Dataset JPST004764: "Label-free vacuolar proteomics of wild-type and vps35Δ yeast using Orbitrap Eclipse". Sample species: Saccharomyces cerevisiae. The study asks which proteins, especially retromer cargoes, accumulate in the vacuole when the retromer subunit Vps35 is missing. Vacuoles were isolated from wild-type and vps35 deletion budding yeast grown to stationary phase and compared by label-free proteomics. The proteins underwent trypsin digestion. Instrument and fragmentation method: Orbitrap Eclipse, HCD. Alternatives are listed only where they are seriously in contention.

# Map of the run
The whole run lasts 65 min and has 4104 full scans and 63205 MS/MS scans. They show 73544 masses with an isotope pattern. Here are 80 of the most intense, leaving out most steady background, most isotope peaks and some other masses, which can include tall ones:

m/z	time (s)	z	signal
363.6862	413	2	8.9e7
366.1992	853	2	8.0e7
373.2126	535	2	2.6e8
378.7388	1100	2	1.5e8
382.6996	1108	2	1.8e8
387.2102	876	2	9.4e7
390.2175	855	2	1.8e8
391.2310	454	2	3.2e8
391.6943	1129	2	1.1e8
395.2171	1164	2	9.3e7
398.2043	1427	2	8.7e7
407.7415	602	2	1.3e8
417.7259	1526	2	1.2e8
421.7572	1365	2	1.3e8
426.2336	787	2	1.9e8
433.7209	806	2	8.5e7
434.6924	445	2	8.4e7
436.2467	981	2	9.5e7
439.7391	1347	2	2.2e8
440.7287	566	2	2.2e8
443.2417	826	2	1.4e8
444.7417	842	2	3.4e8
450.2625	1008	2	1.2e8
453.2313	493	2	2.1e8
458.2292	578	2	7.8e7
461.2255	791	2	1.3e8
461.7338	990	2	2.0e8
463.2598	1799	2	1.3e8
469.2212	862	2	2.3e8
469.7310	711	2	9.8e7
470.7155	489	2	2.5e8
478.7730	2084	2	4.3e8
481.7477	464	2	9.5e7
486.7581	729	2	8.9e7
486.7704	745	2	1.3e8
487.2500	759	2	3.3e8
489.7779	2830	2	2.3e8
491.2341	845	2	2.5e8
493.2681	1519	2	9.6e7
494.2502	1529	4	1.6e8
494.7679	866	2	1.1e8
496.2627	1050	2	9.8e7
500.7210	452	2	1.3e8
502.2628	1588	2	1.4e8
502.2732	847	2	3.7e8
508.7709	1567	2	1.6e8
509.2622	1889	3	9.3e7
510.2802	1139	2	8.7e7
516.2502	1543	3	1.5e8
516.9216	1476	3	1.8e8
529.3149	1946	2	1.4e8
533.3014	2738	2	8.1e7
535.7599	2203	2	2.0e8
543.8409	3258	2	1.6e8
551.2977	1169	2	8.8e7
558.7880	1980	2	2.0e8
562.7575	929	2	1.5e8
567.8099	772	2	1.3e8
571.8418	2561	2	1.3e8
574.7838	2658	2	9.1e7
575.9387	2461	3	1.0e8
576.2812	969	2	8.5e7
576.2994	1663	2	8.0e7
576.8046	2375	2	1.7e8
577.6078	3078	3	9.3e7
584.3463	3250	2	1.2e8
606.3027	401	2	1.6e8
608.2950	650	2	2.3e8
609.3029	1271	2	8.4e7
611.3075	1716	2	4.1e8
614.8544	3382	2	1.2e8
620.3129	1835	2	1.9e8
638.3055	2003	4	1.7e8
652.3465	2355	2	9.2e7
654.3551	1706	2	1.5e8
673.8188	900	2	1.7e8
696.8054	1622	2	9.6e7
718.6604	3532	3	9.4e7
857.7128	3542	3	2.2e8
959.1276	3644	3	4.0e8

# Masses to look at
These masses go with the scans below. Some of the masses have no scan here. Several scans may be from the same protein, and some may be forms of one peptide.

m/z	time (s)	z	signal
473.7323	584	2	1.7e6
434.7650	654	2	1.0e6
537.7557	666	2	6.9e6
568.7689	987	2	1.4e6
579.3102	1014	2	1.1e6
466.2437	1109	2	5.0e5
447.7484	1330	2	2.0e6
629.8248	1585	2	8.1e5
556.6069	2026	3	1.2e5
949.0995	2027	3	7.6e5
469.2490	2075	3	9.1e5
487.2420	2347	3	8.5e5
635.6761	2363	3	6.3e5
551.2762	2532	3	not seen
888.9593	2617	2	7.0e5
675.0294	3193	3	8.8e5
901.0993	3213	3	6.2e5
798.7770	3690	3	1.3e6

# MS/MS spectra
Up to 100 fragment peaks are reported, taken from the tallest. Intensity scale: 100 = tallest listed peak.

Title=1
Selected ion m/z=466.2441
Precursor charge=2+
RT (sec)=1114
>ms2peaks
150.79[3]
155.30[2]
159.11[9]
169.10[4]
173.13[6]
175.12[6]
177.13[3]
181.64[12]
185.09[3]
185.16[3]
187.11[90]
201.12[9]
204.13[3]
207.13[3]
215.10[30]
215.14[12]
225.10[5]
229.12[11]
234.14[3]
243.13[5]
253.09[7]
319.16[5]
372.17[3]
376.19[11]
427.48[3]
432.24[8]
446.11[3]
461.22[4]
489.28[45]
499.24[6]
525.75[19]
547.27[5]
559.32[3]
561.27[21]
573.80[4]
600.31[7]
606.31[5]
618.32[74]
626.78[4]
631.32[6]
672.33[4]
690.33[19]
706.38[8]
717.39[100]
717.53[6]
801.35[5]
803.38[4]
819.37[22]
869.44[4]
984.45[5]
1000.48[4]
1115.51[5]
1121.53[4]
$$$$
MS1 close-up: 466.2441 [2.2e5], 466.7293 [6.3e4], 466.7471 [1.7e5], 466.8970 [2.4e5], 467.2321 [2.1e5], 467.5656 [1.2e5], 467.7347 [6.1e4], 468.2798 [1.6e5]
Sequence: DVVEINSR - very high
Peak annotations:
717.39,y6
187.11,a2
618.32,y5
489.28,y4
215.10,b2
215.14,int EI-CO
376.19,y3
229.12,int VE
201.12,int VE-CO
600.31,y5-H2O
175.12,y1
243.13,int EI

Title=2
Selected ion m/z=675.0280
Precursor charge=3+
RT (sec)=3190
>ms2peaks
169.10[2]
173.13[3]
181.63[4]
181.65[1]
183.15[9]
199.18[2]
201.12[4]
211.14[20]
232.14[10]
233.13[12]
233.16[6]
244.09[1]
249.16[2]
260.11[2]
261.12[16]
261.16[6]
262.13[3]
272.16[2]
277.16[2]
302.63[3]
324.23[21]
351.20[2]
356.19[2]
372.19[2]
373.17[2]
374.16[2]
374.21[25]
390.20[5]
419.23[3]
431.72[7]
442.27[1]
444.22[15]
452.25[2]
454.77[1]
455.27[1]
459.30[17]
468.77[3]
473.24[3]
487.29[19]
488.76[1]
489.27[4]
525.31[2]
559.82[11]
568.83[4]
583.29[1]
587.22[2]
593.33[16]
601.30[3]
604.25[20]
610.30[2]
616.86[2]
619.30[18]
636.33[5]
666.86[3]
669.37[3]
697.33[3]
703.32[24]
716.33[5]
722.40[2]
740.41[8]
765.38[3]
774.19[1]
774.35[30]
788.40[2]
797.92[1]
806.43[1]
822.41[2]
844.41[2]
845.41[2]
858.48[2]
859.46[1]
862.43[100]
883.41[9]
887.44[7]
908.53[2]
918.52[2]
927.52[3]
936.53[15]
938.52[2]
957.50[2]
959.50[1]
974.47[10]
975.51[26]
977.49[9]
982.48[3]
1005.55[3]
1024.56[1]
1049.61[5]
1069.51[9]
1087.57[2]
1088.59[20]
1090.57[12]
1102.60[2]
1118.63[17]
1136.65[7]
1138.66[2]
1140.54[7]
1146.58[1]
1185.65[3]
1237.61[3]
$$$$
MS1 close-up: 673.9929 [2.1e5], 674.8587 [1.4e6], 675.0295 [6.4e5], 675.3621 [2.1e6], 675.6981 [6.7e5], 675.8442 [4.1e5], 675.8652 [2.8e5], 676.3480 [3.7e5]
Sequence: LFLGHTAPVISIAVC(cam)PDGR - very high
Peak annotations:
774.35,y7
703.32,y6
604.25,y5
1118.63,b11-H2O
936.53,b9
444.22,y4
559.82,b11-H2O 2+
232.14,y2
974.47,y9
740.41,b7
887.44,y8
1136.65,b11
233.16,a2
261.16,b2
1049.61,b10
568.83,b11 2+
468.77,b9 2+
419.23,b8 2+
669.37,b6
302.63,y5 2+
525.31,b10 2+
722.40,b7-H2O
908.53,a9
918.52,b9-H2O
587.22,y5-NH3
788.40,y15-NH3 2+
Another precursor seems to contribute: YPLLPEFVQDK (2+, m/z 674.86): b2 261.12, b3 374.21, y3 390.20, b4 487.29, y4 489.27, y5 636.33, y6 765.38, y7 862.43, y8 975.51, y9 1088.59, y10 1185.65

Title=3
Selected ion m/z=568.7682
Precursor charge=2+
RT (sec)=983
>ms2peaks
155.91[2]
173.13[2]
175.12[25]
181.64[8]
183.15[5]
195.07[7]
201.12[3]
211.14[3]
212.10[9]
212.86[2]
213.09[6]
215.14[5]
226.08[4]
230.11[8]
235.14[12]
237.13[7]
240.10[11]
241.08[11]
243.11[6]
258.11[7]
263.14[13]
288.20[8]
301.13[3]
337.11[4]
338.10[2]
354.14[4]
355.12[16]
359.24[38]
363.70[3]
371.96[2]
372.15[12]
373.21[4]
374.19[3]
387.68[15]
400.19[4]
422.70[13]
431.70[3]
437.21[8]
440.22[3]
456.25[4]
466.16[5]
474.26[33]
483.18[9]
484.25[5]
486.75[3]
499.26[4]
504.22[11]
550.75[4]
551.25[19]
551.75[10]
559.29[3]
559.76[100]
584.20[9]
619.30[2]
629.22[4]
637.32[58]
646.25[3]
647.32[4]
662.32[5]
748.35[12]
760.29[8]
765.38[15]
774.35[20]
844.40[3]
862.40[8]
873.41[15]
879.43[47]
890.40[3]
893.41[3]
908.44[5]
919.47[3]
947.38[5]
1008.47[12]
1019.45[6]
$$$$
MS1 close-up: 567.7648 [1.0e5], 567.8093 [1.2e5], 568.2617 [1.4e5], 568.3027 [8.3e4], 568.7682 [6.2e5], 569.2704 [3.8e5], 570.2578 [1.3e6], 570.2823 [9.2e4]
Sequence: QENQYDALR - very high
Peak annotations:
559.76,precursor-H2O 2+
879.43,y7
359.24,y3
474.26,y4
175.12,y1
355.12,b3-NH3
765.38,y6
748.35,y6-NH3
1008.47,y8
372.15,b3
240.10,b2-H2O
241.08,b2-NH3
483.18,b4-NH3
230.11,a2
288.20,y2
862.40,y7-NH3
760.29,b6-H2O
258.11,b2
243.11,int NQ
354.14,b3-H2O
456.25,y4-H2O
431.70,y7-NH3 2+
440.22,y7 2+
646.25,b5-NH3
374.19,y6-H2O 2+

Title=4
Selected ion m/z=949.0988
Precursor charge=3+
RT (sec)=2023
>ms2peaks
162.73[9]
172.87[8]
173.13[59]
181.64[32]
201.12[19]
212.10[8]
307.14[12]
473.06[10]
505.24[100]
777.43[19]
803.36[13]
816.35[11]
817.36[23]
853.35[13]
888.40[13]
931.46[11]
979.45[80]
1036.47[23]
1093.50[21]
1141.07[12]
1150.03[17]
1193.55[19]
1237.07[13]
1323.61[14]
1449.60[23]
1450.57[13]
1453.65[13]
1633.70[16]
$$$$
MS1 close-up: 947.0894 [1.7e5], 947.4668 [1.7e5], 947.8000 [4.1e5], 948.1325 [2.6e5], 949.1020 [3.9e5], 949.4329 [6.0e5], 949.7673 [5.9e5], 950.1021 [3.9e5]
Sequence: SLDGSSLNNPNIALNNNDKDEDPTC(cam)K - high
Peak annotations:
505.24,y4
979.45,y17 2+
173.13,a2
1449.60,y12
1036.47,y18 2+
817.36,y14 2+
1093.50,y19 2+
1193.55,y21 2+
201.12,b2
1150.03,y20 2+
1633.70,y14
888.40,b9
1237.07,y22 2+
307.14,y2
212.10,int NP

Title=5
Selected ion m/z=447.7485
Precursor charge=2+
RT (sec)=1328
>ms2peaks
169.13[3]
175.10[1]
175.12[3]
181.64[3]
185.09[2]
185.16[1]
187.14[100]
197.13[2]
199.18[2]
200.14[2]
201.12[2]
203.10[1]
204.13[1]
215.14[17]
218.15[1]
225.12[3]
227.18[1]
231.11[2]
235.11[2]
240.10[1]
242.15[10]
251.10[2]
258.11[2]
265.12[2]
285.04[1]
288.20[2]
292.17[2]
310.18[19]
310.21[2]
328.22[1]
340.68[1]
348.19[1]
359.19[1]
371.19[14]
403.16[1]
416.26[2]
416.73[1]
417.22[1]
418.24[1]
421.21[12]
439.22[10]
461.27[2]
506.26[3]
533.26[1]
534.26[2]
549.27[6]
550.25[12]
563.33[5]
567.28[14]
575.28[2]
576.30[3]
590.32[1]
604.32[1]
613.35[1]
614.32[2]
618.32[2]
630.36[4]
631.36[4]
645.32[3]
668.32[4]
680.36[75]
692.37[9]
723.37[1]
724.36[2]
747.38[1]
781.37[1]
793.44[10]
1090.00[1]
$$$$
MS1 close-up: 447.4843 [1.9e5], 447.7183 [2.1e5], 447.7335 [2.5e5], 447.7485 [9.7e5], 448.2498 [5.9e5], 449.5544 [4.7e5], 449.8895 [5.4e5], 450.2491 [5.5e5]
Sequence: TLLQEYK - very high
Peak annotations:
187.14,a2
680.36,y5
310.18,y2
215.14,b2
371.19,int LQE
567.28,y4
421.21,y3-H2O
550.25,y4-NH3
439.22,y3
242.15,int LQ
793.44,y6
549.27,y4-H2O
258.11,int QE
292.17,y2-H2O
310.21,b3-H2O
199.18,int LL-CO
197.13,b2-H2O
328.22,b3
340.68,y5 2+
240.10,int QE-H2O
227.18,int LL

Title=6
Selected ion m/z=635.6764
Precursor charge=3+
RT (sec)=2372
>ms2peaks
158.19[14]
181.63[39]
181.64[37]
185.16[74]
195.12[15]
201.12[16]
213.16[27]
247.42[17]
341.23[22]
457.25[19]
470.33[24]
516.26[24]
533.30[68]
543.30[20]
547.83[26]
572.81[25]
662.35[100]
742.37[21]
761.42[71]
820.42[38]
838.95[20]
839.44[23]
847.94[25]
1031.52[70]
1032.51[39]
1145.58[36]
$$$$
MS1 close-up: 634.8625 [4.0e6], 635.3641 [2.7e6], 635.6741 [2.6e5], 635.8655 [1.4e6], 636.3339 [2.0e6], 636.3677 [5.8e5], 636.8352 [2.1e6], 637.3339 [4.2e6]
Sequence: VINQHLDPNIVESVTAR - high
Peak annotations:
662.35,y6
185.16,a2
761.42,y7
1031.52,b9
533.30,y5
820.42,b7
213.16,b2
572.81,b10 2+
516.26,b9 2+
543.30,y10 2+
201.12,int VT

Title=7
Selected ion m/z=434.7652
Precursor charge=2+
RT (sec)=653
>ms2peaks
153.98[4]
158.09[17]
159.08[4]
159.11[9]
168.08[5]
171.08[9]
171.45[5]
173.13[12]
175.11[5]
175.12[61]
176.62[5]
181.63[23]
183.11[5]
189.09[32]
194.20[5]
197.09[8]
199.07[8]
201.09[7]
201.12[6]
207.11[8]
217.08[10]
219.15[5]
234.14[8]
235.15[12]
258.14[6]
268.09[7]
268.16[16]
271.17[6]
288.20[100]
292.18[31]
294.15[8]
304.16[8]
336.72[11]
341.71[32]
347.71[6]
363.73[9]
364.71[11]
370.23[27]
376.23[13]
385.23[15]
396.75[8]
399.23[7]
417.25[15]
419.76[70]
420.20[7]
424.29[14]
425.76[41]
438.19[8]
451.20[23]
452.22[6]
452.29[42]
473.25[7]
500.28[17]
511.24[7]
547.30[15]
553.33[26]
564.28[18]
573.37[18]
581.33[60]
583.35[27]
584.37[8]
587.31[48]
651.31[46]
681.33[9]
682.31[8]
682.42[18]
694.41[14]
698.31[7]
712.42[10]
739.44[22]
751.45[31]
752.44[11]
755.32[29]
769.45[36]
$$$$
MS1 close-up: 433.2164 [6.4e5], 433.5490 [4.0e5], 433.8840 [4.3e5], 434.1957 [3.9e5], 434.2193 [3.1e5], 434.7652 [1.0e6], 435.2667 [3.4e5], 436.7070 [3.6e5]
Sequence: IPLQELR - low
Peak annotations:
288.20,y2
175.12,y1
581.33,b5
452.29,b4
425.76,precursor-H2O 2+
553.33,a5
158.09,y1-NH3
417.25,y3
694.41,b6
424.29,a4
399.23,y3-H2O
271.17,y2-NH3

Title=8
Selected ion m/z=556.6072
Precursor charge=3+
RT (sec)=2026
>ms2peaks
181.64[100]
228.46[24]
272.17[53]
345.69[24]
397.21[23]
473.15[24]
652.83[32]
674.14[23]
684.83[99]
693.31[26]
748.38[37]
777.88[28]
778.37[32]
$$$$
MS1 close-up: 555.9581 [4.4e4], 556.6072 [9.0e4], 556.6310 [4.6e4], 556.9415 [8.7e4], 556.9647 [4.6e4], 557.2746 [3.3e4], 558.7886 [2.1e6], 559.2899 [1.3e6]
Sequence: LWSM(ox)DTHTALVSYK - low
Peak annotations:
684.83,y12 2+
272.17,a2
652.83,y12-CH4SO 2+
777.88,y13 2+
397.21,y3

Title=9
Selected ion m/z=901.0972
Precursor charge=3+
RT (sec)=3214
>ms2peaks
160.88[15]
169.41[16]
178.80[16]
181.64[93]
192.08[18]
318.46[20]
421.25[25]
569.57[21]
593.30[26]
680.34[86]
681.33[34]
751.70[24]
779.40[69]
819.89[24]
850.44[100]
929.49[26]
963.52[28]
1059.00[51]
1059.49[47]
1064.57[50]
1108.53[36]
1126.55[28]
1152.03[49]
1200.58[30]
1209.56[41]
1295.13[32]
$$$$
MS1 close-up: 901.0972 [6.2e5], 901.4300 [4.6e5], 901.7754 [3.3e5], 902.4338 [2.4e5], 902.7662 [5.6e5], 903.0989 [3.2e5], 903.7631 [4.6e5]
Sequence: no reliable match

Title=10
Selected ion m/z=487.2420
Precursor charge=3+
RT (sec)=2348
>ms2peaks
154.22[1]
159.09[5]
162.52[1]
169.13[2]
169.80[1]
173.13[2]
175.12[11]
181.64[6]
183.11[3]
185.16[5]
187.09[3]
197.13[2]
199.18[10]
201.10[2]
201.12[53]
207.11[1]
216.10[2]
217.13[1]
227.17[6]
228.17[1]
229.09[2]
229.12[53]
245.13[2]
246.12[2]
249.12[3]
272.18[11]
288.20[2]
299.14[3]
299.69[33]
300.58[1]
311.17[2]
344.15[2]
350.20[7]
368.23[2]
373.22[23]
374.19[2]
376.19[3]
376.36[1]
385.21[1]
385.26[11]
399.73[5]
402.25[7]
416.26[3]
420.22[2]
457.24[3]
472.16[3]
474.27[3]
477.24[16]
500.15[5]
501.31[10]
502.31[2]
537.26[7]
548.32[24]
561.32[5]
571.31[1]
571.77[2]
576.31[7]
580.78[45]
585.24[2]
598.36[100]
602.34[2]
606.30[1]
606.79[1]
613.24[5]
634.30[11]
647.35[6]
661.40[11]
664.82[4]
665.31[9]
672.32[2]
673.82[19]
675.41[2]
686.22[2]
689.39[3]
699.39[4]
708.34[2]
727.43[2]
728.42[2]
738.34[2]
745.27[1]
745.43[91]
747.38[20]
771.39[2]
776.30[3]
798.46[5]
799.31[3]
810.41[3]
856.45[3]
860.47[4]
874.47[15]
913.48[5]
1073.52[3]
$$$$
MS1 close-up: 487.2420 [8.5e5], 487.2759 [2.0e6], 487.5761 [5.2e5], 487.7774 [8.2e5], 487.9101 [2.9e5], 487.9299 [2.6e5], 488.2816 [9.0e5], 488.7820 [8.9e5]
Sequence: LWSC(cam)DHIYPLR - very high
Peak annotations:
580.78,y9 2+
548.32,y4
673.82,y10 2+
661.40,y5
634.30,b10-H2O 2+
272.18,a2
385.26,y3
175.12,y1
665.31,y10-NH3 2+
537.26,y8 2+
399.73,y6 2+
913.48,y7
500.15,int SC(cam)DH
159.09,W immonium
798.46,y6
457.24,y7 2+
1073.52,y8
799.31,b6
288.20,y2
571.77,y9-H2O 2+
368.23,y3-NH3
Another precursor seems to contribute: VEFPVNIR (2+, m/z 487.28): b2 229.12, b3 376.19, y3 402.25, y4 501.31, y5 598.36, y6 745.43, y7 874.47

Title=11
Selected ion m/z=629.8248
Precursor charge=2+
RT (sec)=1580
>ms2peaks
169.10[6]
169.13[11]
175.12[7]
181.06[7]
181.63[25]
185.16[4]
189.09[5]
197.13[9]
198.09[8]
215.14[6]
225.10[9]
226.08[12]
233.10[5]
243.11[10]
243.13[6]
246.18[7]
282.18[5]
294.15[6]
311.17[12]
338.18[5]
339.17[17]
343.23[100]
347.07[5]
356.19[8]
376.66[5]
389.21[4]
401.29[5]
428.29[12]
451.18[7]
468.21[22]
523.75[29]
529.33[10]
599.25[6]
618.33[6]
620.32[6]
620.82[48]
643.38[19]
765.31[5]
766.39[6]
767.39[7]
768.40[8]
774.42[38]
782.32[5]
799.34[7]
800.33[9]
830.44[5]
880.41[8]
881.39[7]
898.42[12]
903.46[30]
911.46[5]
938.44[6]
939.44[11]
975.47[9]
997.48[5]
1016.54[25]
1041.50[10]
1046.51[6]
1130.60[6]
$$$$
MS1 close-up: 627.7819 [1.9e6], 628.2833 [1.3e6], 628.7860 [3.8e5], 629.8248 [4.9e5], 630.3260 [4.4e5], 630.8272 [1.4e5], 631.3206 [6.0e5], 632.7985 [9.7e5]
Sequence: QNLEMNSVPVK - very high
Peak annotations:
343.23,y3
620.82,precursor-H2O 2+
774.42,y7
903.46,y8
1016.54,y9
468.21,b4-NH3
643.38,y6
339.17,b3-NH3
898.42,b8-H2O
226.08,b2-NH3
169.13,int VP-CO
529.33,y5
243.11,b2
225.10,b2-H2O
197.13,int VP
800.33,b7-NH3
356.19,b3
246.18,y2
799.34,b7-H2O
243.13,int LE
215.14,int LE-CO
1130.60,y10
599.25,b5-NH3
338.18,b3-H2O

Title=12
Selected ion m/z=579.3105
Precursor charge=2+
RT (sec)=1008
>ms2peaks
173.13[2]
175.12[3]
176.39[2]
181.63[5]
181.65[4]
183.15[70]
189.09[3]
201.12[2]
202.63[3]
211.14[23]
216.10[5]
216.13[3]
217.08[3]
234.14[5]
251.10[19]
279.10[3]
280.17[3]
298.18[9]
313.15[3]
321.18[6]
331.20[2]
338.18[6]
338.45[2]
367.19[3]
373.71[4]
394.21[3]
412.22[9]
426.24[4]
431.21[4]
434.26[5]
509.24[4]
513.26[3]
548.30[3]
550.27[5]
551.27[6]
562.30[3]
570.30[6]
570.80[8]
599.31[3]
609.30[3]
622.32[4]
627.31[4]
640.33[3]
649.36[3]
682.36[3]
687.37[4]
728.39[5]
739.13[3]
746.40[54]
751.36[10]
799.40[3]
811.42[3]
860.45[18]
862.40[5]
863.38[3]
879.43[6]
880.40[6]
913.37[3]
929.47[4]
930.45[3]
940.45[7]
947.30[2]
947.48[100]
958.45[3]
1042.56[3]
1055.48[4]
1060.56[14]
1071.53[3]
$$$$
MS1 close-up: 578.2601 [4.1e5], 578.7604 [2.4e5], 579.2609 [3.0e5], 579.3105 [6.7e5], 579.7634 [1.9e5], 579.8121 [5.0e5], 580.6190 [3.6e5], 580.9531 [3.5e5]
Sequence: PISNPTNLSSK - very high
Peak annotations:
947.48,y9
183.15,a2
746.40,y7
211.14,b2
860.45,y8
1060.56,y10
298.18,b3
412.22,b4
570.80,precursor-NH3 2+
321.18,y3
234.14,y2
216.10,int TN
728.39,y7-H2O
434.26,y4
929.47,y9-H2O
373.71,y7 2+
426.24,int PTNL
394.21,b4-H2O
280.17,b3-H2O
649.36,y6
513.26,int PTNLS
216.13,y2-H2O
930.45,y9-NH3
1042.56,y10-H2O
313.15,int NPT
201.12,int IS
173.13,int IS-CO

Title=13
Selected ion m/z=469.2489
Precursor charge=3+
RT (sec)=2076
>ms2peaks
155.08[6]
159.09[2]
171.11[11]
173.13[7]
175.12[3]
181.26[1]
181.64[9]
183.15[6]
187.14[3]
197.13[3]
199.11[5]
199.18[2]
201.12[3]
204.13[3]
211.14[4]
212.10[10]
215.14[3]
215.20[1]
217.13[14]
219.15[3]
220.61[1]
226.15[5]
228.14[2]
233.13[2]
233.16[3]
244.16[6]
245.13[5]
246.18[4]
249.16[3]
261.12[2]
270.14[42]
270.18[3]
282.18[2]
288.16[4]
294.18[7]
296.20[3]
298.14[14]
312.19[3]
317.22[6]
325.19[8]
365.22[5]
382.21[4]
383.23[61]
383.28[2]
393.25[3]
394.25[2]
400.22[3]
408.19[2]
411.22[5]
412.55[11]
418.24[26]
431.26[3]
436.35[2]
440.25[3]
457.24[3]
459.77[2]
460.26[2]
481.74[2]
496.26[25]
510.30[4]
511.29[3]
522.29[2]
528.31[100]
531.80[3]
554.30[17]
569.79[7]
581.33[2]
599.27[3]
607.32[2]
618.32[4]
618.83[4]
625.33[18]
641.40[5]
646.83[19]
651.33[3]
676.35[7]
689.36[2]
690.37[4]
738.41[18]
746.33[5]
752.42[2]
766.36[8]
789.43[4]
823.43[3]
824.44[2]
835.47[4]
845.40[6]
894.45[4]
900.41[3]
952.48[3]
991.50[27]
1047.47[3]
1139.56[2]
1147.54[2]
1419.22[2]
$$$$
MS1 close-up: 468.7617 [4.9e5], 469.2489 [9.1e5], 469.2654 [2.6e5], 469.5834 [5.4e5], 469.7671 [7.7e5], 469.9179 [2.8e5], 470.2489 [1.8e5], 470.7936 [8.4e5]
Sequence: LGPFPKDEEFVK - very high
Peak annotations:
991.50,y8
496.26,y8 2+
646.83,y11 2+
171.11,b2
412.55,y10 3+
766.36,y6
569.79,y9 2+
894.45,y7
618.32,y10 2+
246.18,y2
651.33,y5
197.13,y3 2+
393.25,y3
522.29,y4

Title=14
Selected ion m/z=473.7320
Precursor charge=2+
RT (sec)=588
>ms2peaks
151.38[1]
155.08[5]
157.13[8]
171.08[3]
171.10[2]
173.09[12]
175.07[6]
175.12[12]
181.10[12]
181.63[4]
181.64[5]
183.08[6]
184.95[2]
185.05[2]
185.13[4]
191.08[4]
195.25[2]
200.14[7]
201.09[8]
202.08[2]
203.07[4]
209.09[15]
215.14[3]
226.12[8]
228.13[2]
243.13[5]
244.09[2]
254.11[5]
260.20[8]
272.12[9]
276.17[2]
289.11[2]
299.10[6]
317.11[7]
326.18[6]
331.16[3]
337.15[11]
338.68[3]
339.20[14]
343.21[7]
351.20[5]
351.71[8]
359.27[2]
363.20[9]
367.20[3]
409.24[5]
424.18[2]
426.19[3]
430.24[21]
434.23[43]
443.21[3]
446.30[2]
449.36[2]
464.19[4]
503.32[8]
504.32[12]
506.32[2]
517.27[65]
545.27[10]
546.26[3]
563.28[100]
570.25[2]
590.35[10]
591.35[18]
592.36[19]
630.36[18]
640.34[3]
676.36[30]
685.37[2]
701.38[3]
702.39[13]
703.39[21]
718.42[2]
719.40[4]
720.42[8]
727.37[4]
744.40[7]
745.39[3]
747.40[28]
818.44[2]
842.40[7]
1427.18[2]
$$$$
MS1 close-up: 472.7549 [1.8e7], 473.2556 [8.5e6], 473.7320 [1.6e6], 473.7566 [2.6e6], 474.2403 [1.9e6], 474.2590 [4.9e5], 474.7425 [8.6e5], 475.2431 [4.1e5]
Sequence: DSNLSSPAR - very high
Peak annotations:
517.27,y5
430.24,y4
630.36,y6
175.12,y1
272.12,int SSP
317.11,b3
744.40,y7
343.21,y3
175.07,a2
326.18,y3-NH3
299.10,b3-H2O
254.11,int SSP-H2O
203.07,b2
727.37,y7-NH3
289.11,a3
185.05,b2-H2O
Another precursor seems to contribute: EPQSGSVIK (2+, m/z 472.75): y2 260.20, y3 359.27, y4 446.30, y5 503.32, y6 590.35

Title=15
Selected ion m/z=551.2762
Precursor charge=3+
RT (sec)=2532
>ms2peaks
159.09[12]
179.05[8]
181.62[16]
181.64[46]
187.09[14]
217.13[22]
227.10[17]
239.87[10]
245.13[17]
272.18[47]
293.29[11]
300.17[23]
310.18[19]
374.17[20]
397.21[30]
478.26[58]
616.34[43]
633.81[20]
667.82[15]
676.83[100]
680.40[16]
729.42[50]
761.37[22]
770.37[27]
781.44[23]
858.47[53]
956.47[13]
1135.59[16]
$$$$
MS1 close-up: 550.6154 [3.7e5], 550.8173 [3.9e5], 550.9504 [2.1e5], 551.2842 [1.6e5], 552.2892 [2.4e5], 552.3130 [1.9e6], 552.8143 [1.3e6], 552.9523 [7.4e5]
Sequence: LWSMDTHTALVSYK - high
Peak annotations:
676.83,y12 2+
478.26,y4-H2O
272.18,a2
397.21,y3
300.17,b2
781.44,y7
310.18,y2
680.40,y6
667.82,y12-H2O 2+
159.09,W immonium

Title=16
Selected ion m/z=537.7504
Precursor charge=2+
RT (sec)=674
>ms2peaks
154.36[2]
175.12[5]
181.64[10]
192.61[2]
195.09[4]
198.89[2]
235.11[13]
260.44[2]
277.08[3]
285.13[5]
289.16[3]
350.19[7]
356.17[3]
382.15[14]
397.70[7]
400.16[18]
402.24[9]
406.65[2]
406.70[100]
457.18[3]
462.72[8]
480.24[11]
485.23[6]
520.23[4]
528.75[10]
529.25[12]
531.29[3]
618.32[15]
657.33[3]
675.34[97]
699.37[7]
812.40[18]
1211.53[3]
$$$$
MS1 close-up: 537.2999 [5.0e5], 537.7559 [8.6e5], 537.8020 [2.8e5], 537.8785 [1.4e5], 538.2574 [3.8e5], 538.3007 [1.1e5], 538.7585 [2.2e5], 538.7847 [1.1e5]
Sequence: DFHGSEINR - very high
Peak annotations:
406.70,y7 2+
675.34,y6
812.40,y7
400.16,b3
618.32,y5
382.15,b3-H2O
235.11,a2
480.24,y8 2+
528.75,precursor-H2O 2+
402.24,y3
397.70,y7-H2O 2+
285.13,int FH
175.12,y1
195.09,int HG
457.18,b4
657.33,y6-H2O
531.29,y4
289.16,y2

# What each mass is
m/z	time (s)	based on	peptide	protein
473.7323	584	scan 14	DSNLSSPAR	TAF5
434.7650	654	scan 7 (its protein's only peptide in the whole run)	IPLQELR (only a guess)	RGD3, if the peptide is right (rests on one peptide)
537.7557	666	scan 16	DFHGSEINR	TAF5
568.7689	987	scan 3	QENQYDALR	YHB1
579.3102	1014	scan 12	PISNPTNLSSK	TAF5
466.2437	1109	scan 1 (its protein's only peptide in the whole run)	DVVEINSR	YIP4 (rests on one peptide)
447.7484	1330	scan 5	TLLQEYK	TAF5
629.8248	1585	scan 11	QNLEMNSVPVK	TAF5
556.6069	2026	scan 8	LWSM(ox)DTHTALVSYK (uncertain)	TAF5, if the peptide is right
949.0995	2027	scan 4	SLDGSSLNNPNIALNNNDKDEDPTC(cam)K	TAF5
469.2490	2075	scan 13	LGPFPKDEEFVK	TAF5
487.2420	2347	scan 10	LWSC(cam)DHIYPLR	TAF5
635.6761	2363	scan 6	VINQHLDPNIVESVTAR	TAF5
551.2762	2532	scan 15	LWSMDTHTALVSYK	TAF5
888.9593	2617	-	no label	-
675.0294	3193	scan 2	LFLGHTAPVISIAVC(cam)PDGR	TAF5
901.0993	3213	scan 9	no label	-
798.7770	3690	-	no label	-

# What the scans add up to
- Scans 2, 4, 5, 6, 10, 11, 12, 13, 14, 15 and 16: 11 peptides of SAGA complex/transcription factor TFIID complex subunit TAF5 (TAF5, P38129). These scans cover residues 120-130, 210-218, 272-288, 308-330, 362-368, 410-418, 494-519, 551-564, 593-603 and 646-664 of its 798 residues. Scan 8 may belong here too.